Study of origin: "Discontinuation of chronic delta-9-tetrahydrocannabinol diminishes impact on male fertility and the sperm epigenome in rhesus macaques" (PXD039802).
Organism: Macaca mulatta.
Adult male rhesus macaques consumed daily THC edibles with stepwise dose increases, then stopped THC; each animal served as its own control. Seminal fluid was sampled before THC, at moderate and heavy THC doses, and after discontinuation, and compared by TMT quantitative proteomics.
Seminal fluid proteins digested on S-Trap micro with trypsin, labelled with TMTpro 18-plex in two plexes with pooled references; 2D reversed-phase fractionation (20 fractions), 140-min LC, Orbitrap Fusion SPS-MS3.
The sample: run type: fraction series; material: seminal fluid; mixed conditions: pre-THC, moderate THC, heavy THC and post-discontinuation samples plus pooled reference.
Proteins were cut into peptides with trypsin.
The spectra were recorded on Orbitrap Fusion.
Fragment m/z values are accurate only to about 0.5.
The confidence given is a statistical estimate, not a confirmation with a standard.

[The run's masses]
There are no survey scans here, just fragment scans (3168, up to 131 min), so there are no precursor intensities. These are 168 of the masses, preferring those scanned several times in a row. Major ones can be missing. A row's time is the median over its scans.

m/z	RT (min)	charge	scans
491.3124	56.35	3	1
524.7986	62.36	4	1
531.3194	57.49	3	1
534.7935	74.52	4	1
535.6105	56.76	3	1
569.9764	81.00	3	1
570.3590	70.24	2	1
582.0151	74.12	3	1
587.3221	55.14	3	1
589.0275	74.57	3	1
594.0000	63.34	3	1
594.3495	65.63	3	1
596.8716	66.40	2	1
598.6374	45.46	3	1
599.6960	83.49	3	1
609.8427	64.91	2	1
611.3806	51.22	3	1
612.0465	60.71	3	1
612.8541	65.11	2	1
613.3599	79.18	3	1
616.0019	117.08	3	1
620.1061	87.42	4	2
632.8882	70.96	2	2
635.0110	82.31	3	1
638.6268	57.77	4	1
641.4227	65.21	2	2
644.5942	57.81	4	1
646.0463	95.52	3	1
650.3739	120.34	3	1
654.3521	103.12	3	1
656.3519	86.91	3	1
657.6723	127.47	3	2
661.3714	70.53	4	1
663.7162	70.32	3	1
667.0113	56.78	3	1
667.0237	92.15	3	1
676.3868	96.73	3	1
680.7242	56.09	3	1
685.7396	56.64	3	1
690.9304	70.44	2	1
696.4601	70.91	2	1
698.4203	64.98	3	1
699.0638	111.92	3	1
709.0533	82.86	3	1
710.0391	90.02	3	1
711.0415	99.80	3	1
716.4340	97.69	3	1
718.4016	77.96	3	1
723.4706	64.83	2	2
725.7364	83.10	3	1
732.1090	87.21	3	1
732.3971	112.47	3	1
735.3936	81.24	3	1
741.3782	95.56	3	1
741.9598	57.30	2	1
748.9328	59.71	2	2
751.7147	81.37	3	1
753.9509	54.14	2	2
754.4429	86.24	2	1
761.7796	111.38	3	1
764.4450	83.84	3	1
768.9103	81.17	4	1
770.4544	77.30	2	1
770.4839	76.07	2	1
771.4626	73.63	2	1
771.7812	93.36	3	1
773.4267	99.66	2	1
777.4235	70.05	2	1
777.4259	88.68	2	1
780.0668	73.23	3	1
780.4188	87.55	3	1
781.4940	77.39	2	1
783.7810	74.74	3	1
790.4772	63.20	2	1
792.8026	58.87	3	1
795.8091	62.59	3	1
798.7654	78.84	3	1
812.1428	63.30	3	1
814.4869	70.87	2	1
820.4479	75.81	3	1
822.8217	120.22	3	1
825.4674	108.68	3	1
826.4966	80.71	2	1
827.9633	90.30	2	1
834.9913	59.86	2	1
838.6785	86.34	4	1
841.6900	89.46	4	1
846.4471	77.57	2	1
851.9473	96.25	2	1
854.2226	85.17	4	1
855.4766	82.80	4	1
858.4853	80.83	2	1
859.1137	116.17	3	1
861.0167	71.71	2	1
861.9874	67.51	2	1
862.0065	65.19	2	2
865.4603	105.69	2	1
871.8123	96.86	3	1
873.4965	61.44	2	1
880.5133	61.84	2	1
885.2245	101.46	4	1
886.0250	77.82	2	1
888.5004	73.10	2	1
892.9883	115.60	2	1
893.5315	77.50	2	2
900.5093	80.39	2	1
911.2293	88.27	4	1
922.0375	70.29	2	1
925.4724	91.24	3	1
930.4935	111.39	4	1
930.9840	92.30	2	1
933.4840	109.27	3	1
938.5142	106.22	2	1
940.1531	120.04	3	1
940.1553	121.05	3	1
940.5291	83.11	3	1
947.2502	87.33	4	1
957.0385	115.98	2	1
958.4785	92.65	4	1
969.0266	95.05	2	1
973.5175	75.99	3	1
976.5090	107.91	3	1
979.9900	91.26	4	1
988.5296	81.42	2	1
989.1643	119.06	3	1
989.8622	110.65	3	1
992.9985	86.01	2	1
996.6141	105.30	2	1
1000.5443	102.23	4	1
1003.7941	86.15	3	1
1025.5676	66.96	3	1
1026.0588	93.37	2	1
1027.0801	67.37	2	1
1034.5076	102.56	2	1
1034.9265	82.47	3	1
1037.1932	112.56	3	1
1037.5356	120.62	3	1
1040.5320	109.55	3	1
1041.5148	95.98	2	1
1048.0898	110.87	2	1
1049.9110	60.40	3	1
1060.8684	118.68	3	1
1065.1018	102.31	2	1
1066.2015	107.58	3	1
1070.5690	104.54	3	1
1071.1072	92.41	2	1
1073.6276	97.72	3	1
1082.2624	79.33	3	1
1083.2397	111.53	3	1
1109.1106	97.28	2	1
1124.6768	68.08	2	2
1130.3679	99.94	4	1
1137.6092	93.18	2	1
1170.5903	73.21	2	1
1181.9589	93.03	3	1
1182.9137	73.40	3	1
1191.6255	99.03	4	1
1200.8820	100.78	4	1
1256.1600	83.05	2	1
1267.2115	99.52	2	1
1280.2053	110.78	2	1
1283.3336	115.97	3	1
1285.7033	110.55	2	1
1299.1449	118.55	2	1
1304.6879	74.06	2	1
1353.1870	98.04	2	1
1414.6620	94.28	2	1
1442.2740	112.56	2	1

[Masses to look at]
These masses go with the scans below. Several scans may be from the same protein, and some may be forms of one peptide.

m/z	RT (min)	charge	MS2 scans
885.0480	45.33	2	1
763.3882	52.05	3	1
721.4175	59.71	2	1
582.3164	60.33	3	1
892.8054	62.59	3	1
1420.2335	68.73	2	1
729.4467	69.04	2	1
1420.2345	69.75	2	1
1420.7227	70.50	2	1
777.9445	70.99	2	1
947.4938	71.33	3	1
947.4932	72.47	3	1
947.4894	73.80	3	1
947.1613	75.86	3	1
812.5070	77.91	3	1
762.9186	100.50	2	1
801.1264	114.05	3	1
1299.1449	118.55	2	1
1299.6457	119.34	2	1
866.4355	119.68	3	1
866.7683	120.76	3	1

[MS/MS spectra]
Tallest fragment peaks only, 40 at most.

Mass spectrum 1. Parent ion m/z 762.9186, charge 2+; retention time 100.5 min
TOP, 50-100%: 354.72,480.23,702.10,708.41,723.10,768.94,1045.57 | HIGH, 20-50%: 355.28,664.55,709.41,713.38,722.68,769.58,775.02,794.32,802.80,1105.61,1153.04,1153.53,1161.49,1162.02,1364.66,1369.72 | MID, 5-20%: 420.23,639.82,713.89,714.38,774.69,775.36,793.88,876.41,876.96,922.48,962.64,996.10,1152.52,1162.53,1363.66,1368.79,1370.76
Sequence: (tmtpro)-DINGLIDAFSR [85%]
Fragment matches: 354.72 (y6²⁺) | 420.23 (b1) | 480.23 (y4) | 708.41 (y6) | 709.41 (y6 iso1) | 1045.57 (b7) | 1105.61 (y10)

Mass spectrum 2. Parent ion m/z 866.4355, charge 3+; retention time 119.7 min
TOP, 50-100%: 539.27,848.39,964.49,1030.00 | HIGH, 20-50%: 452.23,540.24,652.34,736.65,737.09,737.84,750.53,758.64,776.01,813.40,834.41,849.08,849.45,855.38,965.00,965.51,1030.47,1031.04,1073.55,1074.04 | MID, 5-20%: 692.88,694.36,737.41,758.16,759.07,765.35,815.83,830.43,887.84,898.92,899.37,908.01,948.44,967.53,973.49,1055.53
Sequence: (tmtpro)-VFDFELSNQDMTTLLSYNR [90%]
Fragment matches: 452.23 (y3) | 539.27 (y4) | 540.24 (y4 iso1) | 652.34 (y5) | 692.88 (b9²⁺) | 750.53 (b10²⁺) | 765.35 (y6) | 813.40 (b4) | 815.83 (b11²⁺) | 908.01 (b13-H2O²⁺) | 964.49 (b14-H2O²⁺) | 967.53 (y8) | 973.49 (b14²⁺) | 1030.00 (b15²⁺) | 1055.53 (b6) | 1073.55 (b16²⁺)

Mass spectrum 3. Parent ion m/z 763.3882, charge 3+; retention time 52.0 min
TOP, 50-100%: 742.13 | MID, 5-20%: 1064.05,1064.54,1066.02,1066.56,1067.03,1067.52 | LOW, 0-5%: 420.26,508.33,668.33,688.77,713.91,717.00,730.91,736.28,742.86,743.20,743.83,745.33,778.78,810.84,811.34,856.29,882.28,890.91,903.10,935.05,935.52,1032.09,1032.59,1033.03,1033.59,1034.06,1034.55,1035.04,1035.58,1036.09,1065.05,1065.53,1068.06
Sequence: (tmtpro)-DLK(tmtpro)C(cam)C(cam)M(ox)GMC(cam)GK(tmtpro) [90%]
Fragment matches: 420.26 (b1) | 668.33 (y3) | 856.29 (y5) | 890.91 (b9²⁺) | 935.05 (y10²⁺)

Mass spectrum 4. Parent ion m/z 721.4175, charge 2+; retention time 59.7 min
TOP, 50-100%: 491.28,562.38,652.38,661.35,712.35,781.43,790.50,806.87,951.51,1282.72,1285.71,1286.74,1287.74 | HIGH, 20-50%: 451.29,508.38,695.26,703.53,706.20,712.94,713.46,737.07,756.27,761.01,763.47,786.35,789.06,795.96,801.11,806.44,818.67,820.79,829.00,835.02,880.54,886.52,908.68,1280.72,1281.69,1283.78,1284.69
Sequence: (tmtpro)-WAVEGSGK(tmtpro) [99%]
Fragment matches: 451.29 (y1) | 491.28 (b1) | 508.38 (y2) | 562.38 (b2) | 652.38 (y4) | 661.35 (b3) | 712.35 (parent-H2O²⁺) | 781.43 (y5) | 790.50 (b4) | 880.54 (y6) | 951.51 (y7)

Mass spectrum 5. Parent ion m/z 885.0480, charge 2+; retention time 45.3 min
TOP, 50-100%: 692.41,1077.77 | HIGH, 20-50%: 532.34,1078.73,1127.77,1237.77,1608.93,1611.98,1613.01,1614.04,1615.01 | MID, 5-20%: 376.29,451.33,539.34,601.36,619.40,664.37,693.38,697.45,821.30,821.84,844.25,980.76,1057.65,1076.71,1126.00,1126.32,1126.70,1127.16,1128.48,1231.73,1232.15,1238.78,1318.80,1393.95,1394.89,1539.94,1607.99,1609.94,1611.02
Sequence: (tmtpro)-AGVC(cam)PPK(tmtpro)K(tmtpro) [99%]
Fragment matches: 376.29 (b1) | 451.33 (y1) | 532.34 (b3) | 539.34 (y4²⁺) | 619.40 (y5²⁺) | 664.37 (a4) | 692.41 (b4) | 693.38 (b4 iso1) | 697.45 (y7²⁺) | 980.76 (y3) | 1077.77 (y4) | 1078.73 (y4 iso1) | 1237.77 (y5) | 1238.78 (y5 iso1) | 1318.80 (b7) | 1393.95 (y7) | 1394.89 (y7 iso1)

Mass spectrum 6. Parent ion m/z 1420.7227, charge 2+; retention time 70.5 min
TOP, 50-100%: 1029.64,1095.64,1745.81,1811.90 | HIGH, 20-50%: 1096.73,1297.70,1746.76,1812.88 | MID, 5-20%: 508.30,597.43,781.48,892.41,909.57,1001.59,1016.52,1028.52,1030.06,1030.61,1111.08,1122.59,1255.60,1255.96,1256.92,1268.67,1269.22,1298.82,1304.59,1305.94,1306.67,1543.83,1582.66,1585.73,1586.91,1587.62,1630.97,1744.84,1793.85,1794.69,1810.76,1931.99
Sequence: (tmtpro)-YEK(tmtpro)PQ(deam)C(cam)QSDWQC(cam)LGK(tmtpro) [90%]; (tmtpro)-YEK(tmtpro)PQC(cam)Q(deam)SDWQC(cam)LGK(tmtpro) [10%]
Same sequence; the site is what is uncertain.
Fragment matches (best match): 508.30 (y2) | 597.43 (b2) | 781.48 (y4) | 892.41 (y5-NH3) | 909.57 (y5) | 1001.59 (a3) | 1029.64 (b3) | 1095.64 (y6) | 1096.73 (y6 iso1) | 1122.59 (y13²⁺) | 1255.60 (b5) | 1297.70 (y8) | 1298.82 (y8 iso1) | 1543.83 (b7) | 1585.73 (y10) | 1586.91 (y10 iso1) | 1630.97 (b8) | 1745.81 (b9) | 1746.76 (b9 iso1) | 1793.85 (y12-H2O) | 1794.69 (y12-H2O iso1) | 1811.90 (y12) | 1812.88 (y12 iso1) | 1931.99 (b10)

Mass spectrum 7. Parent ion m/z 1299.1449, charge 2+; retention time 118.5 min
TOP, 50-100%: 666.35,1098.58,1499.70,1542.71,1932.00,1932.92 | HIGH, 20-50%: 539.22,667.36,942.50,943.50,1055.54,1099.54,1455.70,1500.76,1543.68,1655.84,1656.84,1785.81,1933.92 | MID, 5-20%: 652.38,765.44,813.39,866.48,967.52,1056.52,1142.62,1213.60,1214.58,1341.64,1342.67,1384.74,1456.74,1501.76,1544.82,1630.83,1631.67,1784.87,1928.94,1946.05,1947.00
Same neutral mass as scan 2, at another charge. Recurring here: that scan's b4, b6, y4, y5, y6 and y8.
Sequence: (tmtpro)-VFDFELSNQDMTTLLSYNR [99%]
Fragment matches: 539.22 (y4) | 652.38 (y5) | 666.35 (b3) | 667.36 (b3 iso1) | 765.44 (y6) | 813.39 (b4) | 866.48 (y7) | 942.50 (b5) | 943.50 (b5 iso1) | 967.52 (y8) | 1055.54 (b6) | 1056.52 (b6 iso1) | 1098.58 (y9) | 1099.54 (y9 iso1) | 1142.62 (b7) | 1213.60 (y10) | 1214.58 (y10 iso1) | 1341.64 (y11) | 1342.67 (y11 iso1) | 1384.74 (b9) | 1455.70 (y12) | 1456.74 (y12 iso1) | 1499.70 (b10) | 1500.76 (b10 iso1) | 1542.71 (y13) | 1543.68 (y13 iso1) | 1630.83 (b11) | 1631.67 (b11 iso1) | 1655.84 (y14) | 1656.84 (y14 iso1) | 1784.87 (y15) | 1785.81 (y15 iso1) | 1928.94 (b14-NH3) | 1932.00 (y16) | 1932.92 (y16 iso1) | 1946.05 (b14) | 1947.00 (b14 iso1)

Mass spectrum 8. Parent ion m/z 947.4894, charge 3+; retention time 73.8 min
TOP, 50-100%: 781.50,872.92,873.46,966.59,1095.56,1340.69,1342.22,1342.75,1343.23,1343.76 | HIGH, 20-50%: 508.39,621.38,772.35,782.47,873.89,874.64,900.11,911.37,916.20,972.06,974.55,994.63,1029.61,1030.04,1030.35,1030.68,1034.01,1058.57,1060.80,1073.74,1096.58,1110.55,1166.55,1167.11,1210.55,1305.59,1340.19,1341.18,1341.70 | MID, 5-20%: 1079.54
Same neutral mass as scan 6, at another charge, but 3 min later. A modification may sit on another residue here, which would move the fragments between the two sites. Shared peaks include that scan's b3, y2, y4 and y6.
Sequence: (tmtpro)-YEK(tmtpro)PQC(cam)Q(deam)SDWQC(cam)LGK(tmtpro) [50%]; (tmtpro)-YEK(tmtpro)PQ(deam)C(cam)QSDWQC(cam)LGK(tmtpro) [45%]
Same sequence; the site is what is uncertain.
Fragment matches (best match): 508.39 (y2) | 621.38 (y3) | 772.35 (b7²⁺) | 781.50 (y4) | 782.47 (y4 iso1) | 873.46 (b9²⁺) | 966.59 (b10²⁺) | 1029.61 (b3) | 1030.35 (b11²⁺) | 1095.56 (y6) | 1096.58 (y6 iso1) | 1110.55 (b12²⁺) | 1167.11 (b13²⁺) | 1210.55 (y7)

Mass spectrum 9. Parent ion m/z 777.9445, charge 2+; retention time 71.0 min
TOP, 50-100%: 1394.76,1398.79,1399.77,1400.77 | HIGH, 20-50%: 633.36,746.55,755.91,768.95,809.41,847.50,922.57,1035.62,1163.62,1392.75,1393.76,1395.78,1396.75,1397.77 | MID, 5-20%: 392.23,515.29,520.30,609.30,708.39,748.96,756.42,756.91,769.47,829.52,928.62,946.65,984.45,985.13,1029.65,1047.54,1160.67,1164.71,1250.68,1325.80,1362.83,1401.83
Sequence: (tmtpro)-SQLLTVTMTTR [99%]
Fragment matches: 392.23 (b1) | 520.30 (b2) | 609.30 (y5) | 633.36 (b3) | 708.39 (y6) | 746.55 (b4) | 768.95 (parent-H2O²⁺) | 809.41 (y7) | 829.52 (b5-H2O) | 847.50 (b5) | 922.57 (y8) | 928.62 (b6-H2O) | 946.65 (b6) | 1029.65 (b7-H2O) | 1035.62 (y9) | 1047.54 (b7) | 1160.67 (b8-H2O) | 1163.62 (y10) | 1164.71 (y10 iso1) | 1362.83 (b10-H2O)

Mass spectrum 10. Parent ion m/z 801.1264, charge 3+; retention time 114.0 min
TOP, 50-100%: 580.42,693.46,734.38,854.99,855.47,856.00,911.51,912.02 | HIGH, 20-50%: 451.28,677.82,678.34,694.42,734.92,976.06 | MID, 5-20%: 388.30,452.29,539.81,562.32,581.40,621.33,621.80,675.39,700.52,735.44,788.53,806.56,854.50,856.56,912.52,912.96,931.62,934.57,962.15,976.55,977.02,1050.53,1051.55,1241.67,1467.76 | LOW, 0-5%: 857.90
Sequence: (tmtpro)-M(ox)NQAAELYLIQIIEK(tmtpro) [99%]
Fragment matches: 451.28 (y1) | 452.29 (b1) | 539.81 (b7²⁺) | 562.32 (y2-H2O) | 580.42 (y2) | 581.40 (y2 iso1) | 621.33 (b8²⁺) | 675.39 (y3-H2O) | 677.82 (b9²⁺) | 693.46 (y3) | 734.38 (b10²⁺) | 788.53 (y4-H2O) | 806.56 (y4) | 854.50 (y12²⁺) | 911.51 (b13²⁺) | 934.57 (y5) | 976.06 (b14²⁺ or y14²⁺) | 1050.53 (a7) | 1241.67 (b8) | 1467.76 (b10)

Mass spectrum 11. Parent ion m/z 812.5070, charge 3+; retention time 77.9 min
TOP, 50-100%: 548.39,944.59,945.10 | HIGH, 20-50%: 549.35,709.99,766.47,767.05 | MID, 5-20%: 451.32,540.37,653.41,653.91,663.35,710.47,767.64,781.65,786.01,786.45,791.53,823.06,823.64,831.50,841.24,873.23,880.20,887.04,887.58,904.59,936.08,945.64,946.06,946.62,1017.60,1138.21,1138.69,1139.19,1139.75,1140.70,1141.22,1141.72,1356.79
Sequence: (tmtpro)-TIQK(tmtpro)PEIILQDPK(tmtpro) [99%]
Fragment matches: 451.32 (y1) | 540.37 (b4²⁺) | 548.39 (y2) | 549.35 (y2 iso1) | 653.41 (b6²⁺) | 663.35 (y3) | 709.99 (b7²⁺) | 766.47 (b8²⁺) | 791.53 (y4) | 823.06 (b9²⁺) | 887.04 (b10²⁺) | 904.59 (y5) | 944.59 (b11²⁺) | 1017.60 (y6) | 1356.79 (y9)

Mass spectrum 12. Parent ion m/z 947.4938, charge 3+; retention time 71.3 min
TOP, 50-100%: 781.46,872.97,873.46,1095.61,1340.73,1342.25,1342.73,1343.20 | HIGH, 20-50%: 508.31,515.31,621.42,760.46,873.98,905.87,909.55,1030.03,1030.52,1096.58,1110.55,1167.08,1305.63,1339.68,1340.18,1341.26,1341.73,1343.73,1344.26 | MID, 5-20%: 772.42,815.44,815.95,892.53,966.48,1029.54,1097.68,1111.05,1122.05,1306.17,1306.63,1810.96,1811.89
Sequence: (tmtpro)-YEK(tmtpro)PQC(cam)QSDWQC(cam)LGK(tmtpro) isolated at M+1 [65%]; (tmtpro)-YEK(tmtpro)PQC(cam)Q(deam)SDWQC(cam)LGK(tmtpro) [15%]; (tmtpro)-YEK(tmtpro)PQ(deam)C(cam)QSDWQC(cam)LGK(tmtpro) [10%]
Fragment matches (best match): 508.31 (y2) | 515.31 (b3²⁺) | 621.42 (y3) | 781.46 (y4) | 815.44 (b8²⁺) | 872.97 (b9²⁺) | 892.53 (y5-NH3) | 905.87 (y12²⁺) | 909.55 (y5) | 966.48 (b10²⁺) | 1029.54 (b3) | 1030.03 (b11²⁺) | 1095.61 (y6) | 1096.58 (y6 iso1) | 1122.05 (y13²⁺) | 1810.96 (y12) | 1811.89 (y12 iso1)

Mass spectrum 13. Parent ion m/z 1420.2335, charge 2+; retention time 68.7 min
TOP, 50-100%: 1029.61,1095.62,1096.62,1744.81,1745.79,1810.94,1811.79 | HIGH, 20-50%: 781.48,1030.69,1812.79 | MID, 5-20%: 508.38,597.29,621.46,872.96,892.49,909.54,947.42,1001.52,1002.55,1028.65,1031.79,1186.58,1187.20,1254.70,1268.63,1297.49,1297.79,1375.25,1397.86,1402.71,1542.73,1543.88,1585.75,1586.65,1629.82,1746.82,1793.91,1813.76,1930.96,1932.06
Against scan 6, this peptide measures about 0.98 Da lighter. Recurring here: scan 6's b2, b3, y2, y4, y5, y6, y8 and y10.
Sequence: (tmtpro)-YEK(tmtpro)PQC(cam)QSDWQC(cam)LGK(tmtpro) [99%]
Fragment matches: 508.38 (y2) | 597.29 (b2) | 621.46 (y3) | 781.48 (y4) | 872.96 (b9²⁺) | 892.49 (y5-NH3) | 909.54 (y5) | 1001.52 (a3) | 1029.61 (b3) | 1030.69 (b3 iso1) | 1095.62 (y6) | 1096.62 (y6 iso1) | 1254.70 (b5) | 1297.79 (y8) | 1397.86 (b6-NH3) | 1542.73 (b7) | 1543.88 (b7 iso1) | 1585.75 (y10) | 1586.65 (y10 iso1) | 1629.82 (b8) | 1744.81 (b9) | 1745.79 (b9 iso1) | 1793.91 (y12-NH3) | 1810.94 (y12) | 1811.79 (y12 iso1) | 1930.96 (b10) | 1932.06 (b10 iso1)

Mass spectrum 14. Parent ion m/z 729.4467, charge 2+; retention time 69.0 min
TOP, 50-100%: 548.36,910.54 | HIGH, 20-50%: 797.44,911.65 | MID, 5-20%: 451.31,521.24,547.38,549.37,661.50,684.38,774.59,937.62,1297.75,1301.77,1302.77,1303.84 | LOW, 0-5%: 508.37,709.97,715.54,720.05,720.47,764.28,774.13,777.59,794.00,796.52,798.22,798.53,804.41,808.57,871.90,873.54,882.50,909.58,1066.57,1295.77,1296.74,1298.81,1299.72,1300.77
Sequence: (tmtpro)-SEYLIPK(tmtpro) [99%]
Fragment matches: 451.31 (y1) | 521.24 (b2) | 548.36 (y2) | 549.37 (y2 iso1) | 661.50 (y3) | 684.38 (b3) | 720.47 (parent-H2O²⁺) | 774.59 (y4) | 797.44 (b4) | 882.50 (a5) | 910.54 (b5) | 911.65 (b5 iso1) | 937.62 (y5) | 1066.57 (y6)

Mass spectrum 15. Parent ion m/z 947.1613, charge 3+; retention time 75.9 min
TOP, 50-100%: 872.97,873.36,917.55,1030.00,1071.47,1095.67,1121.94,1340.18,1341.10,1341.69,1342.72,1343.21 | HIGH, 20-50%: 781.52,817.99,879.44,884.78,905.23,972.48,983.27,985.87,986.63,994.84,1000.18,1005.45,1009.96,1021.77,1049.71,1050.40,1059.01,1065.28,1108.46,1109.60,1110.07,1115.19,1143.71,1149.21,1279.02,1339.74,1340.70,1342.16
The same neutral mass as scan 13, in a different charge state, but 7 min later. The peaks in common include that scan's b9²⁺, y4 and y6.
Sequence: (tmtpro)-YEK(tmtpro)PQC(cam)QSDWQC(cam)LGK(tmtpro) [90%]
Fragment matches: 781.52 (y4) | 872.97 (b9²⁺) | 1030.00 (b11²⁺) | 1095.67 (y6) | 1110.07 (b12²⁺) | 1121.94 (y13²⁺)

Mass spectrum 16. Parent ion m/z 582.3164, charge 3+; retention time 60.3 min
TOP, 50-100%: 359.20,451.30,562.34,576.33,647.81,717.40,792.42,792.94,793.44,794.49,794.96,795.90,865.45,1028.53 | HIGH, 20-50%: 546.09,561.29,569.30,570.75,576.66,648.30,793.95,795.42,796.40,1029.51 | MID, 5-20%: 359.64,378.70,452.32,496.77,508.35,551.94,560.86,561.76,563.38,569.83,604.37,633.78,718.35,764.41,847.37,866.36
Sequence: (tmtpro)-LWC(cam)TYHEK(tmtpro) [98%]
Fragment matches: 451.30 (y1) | 452.32 (y1 iso1) | 576.66 (parent-H2O³⁺) | 604.37 (b2) | 647.81 (b7²⁺) | 717.40 (y3) | 718.35 (y3 iso1) | 764.41 (b3) | 847.37 (b4-H2O) | 865.45 (b4) | 866.36 (b4 iso1) | 1028.53 (b5) | 1029.51 (b5 iso1)

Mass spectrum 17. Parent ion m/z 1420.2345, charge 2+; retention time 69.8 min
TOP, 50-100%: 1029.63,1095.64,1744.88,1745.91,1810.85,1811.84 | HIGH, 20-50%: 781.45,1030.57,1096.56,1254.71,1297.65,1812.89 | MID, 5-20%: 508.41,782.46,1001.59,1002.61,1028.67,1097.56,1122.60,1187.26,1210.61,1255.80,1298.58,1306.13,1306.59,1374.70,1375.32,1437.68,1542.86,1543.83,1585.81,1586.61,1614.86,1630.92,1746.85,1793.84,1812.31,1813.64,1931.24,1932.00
Same precursor as scan 13. Shared peaks include that scan's b7, b9, y2, y4, y6, y8, y10 and y12.
Sequence: (tmtpro)-YEK(tmtpro)PQC(cam)QSDWQC(cam)LGK(tmtpro) [99%]
Fragment matches: 508.41 (y2) | 781.45 (y4) | 782.46 (y4 iso1) | 1001.59 (a3) | 1029.63 (b3) | 1030.57 (b3 iso1) | 1095.64 (y6) | 1096.56 (y6 iso1) | 1210.61 (y7) | 1254.71 (b5) | 1255.80 (b5 iso1) | 1297.65 (y8) | 1298.58 (y8 iso1) | 1542.86 (b7) | 1543.83 (b7 iso1) | 1585.81 (y10) | 1744.88 (b9) | 1745.91 (b9 iso1) | 1793.84 (y12-NH3) | 1810.85 (y12) | 1811.84 (y12 iso1)

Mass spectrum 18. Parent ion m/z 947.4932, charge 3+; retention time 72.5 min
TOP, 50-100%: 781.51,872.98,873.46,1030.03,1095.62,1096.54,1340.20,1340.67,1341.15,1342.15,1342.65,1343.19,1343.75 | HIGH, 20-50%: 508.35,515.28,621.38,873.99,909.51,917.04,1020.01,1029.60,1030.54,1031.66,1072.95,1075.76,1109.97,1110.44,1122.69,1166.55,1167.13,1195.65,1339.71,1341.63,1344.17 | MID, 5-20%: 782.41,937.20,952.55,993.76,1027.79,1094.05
Sequence: (tmtpro)-YEK(tmtpro)PQC(cam)QSDWQC(cam)LGK(tmtpro) isolated at M+1 [90%]
Fragment matches: 508.35 (y2) | 515.28 (b3²⁺) | 621.38 (y3) | 781.51 (y4) | 782.41 (y4 iso1) | 872.98 (b9²⁺) | 909.51 (y5) | 1029.60 (b3) | 1030.03 (b11²⁺) | 1095.62 (y6) | 1096.54 (y6 iso1) | 1110.44 (b12²⁺) | 1166.55 (b13²⁺)

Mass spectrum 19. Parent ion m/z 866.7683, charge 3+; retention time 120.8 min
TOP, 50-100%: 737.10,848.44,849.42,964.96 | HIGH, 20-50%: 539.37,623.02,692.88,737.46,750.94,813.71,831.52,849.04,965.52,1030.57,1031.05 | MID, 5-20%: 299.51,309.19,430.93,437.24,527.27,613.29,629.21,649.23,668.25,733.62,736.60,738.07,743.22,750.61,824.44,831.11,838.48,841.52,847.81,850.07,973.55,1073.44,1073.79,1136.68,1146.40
Sequence: (tmtpro)-VFDFELSNQDMTTLLSYNR isolated at M+1 [60%]
Fragment matches: 539.37 (y4) | 692.88 (b9²⁺) | 750.61 (b10²⁺) | 848.44 (y7-H2O) | 973.55 (b14²⁺) | 1073.79 (b16²⁺)

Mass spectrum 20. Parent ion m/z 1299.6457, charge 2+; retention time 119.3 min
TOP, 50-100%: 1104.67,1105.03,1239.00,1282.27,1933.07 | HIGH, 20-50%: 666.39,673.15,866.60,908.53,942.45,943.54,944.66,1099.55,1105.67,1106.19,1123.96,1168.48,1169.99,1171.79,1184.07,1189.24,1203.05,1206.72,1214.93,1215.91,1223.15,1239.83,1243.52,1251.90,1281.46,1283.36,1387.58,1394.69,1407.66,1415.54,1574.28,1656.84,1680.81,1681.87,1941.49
Sequence: (tmtpro)-VFDFELSNQDMTTLLSYN(deam)R [50%]
Fragment matches: 666.39 (b3) | 942.45 (b5) | 1099.55 (y9) | 1214.93 (y10) | 1215.91 (y10 iso1) | 1656.84 (y14) | 1933.07 (y16)

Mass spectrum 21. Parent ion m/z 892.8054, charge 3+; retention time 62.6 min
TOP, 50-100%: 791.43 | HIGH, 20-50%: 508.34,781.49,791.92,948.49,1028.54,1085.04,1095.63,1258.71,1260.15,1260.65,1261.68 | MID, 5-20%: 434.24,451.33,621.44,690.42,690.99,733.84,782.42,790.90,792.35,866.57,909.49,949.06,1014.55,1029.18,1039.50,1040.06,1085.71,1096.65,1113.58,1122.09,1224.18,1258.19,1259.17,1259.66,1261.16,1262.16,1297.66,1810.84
Relative to scan 13, this peptide measures about 163.06 Da lighter. Shared peaks include scan 13's y2, y3, y4, y5, y6, y8 and y12. Shifted by that mass, divided by the ion's charge: that scan's b2 to 434.24 (b1 here), b3 to 866.57 (b2 here), b9²⁺ to 791.43 (b8²⁺ here).
Sequence: (tmtpro)-EK(tmtpro)PQC(cam)QSDWQC(cam)LGK(tmtpro) [99%]
Fragment matches: 434.24 (b1) | 451.33 (y1) | 508.34 (y2) | 621.44 (y3) | 690.42 (b6²⁺) | 733.84 (b7²⁺) | 781.49 (y4) | 782.42 (y4 iso1) | 791.43 (b8²⁺) | 866.57 (b2) | 909.49 (y5) | 948.49 (b10²⁺) | 1028.54 (b11²⁺) | 1085.04 (b12²⁺) | 1095.63 (y6) | 1096.65 (y6 iso1) | 1122.09 (y13²⁺) | 1297.66 (y8) | 1810.84 (y12)

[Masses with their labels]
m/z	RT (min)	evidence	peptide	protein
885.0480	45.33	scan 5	(tmtpro)-AGVC(cam)PPK(tmtpro)K(tmtpro)	SLPI
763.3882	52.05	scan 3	(tmtpro)-DLK(tmtpro)C(cam)C(cam)M(ox)GMC(cam)GK(tmtpro)	SLPI
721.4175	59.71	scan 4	(tmtpro)-WAVEGSGK(tmtpro)	SLPI
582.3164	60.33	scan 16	(tmtpro)-LWC(cam)TYHEK(tmtpro)	aldose reductase (A0A8J8XER5)
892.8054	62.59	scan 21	(tmtpro)-EK(tmtpro)PQC(cam)QSDWQC(cam)LGK(tmtpro)	SLPI
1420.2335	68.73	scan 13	(tmtpro)-YEK(tmtpro)PQC(cam)QSDWQC(cam)LGK(tmtpro)	SLPI
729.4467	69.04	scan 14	(tmtpro)-SEYLIPK(tmtpro)	VWFA domain-containing protein (F6Q2F7)
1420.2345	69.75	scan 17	(tmtpro)-YEK(tmtpro)PQC(cam)QSDWQC(cam)LGK(tmtpro)	SLPI
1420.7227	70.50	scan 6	(tmtpro)-YEK(tmtpro)PQ(deam)C(cam)QSDWQC(cam)LGK(tmtpro) (site uncertain)	SLPI
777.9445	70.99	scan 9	(tmtpro)-SQLLTVTMTTR	VWFA domain-containing protein (F6Q2F7)
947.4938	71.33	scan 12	(tmtpro)-YEK(tmtpro)PQC(cam)QSDWQC(cam)LGK(tmtpro) isolated at M+1 (modification uncertain)	SLPI
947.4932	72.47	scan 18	(tmtpro)-YEK(tmtpro)PQC(cam)QSDWQC(cam)LGK(tmtpro) isolated at M+1	SLPI
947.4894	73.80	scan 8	(tmtpro)-YEK(tmtpro)PQC(cam)Q(deam)SDWQC(cam)LGK(tmtpro) (site uncertain)	SLPI
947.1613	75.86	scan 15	(tmtpro)-YEK(tmtpro)PQC(cam)QSDWQC(cam)LGK(tmtpro)	SLPI
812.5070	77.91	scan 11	(tmtpro)-TIQK(tmtpro)PEIILQDPK(tmtpro)	VWFA domain-containing protein (F6Q2F7)
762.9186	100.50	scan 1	(tmtpro)-DINGLIDAFSR	VWFA domain-containing protein (F6Q2F7)
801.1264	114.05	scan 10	(tmtpro)-M(ox)NQAAELYLIQIIEK(tmtpro)	VWFA domain-containing protein (F6Q2F7)
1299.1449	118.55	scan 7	(tmtpro)-VFDFELSNQDMTTLLSYNR	aldose reductase (A0A8J8XER5)
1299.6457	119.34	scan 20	(tmtpro)-VFDFELSNQDMTTLLSYN(deam)R (uncertain)	aldose reductase (A0A8J8XER5), if the peptide is right
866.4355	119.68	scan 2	(tmtpro)-VFDFELSNQDMTTLLSYNR	aldose reductase (A0A8J8XER5)
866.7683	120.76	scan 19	(tmtpro)-VFDFELSNQDMTTLLSYNR isolated at M+1 (uncertain)	aldose reductase (A0A8J8XER5), if the peptide is right

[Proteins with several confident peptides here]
- Scans 1, 9, 10, 11 and 14: 5 peptides of VWFA domain-containing protein (LOC715292, F6Q2F7). These scans cover residues 129-135, 370-384, 507-517, 566-578 and 621-631 of its 944 residues.
- Scans 2, 7 and 16: 2 peptides of aldose reductase (EGK_14153, A0A8J8XER5). These scans cover residues 79-86 and 276-294 of its 316 residues. Scans 19 and 20 may belong here too.
- Scans 3, 4, 5, 6, 8, 12, 13, 15, 17, 18 and 21: 5 peptides of WAP four-disulfide core domain protein 5 (SLPI, A0A5F7ZQ54). These scans cover residues 21-28, 32-39, 46-60 and 114-124 of its 132 residues.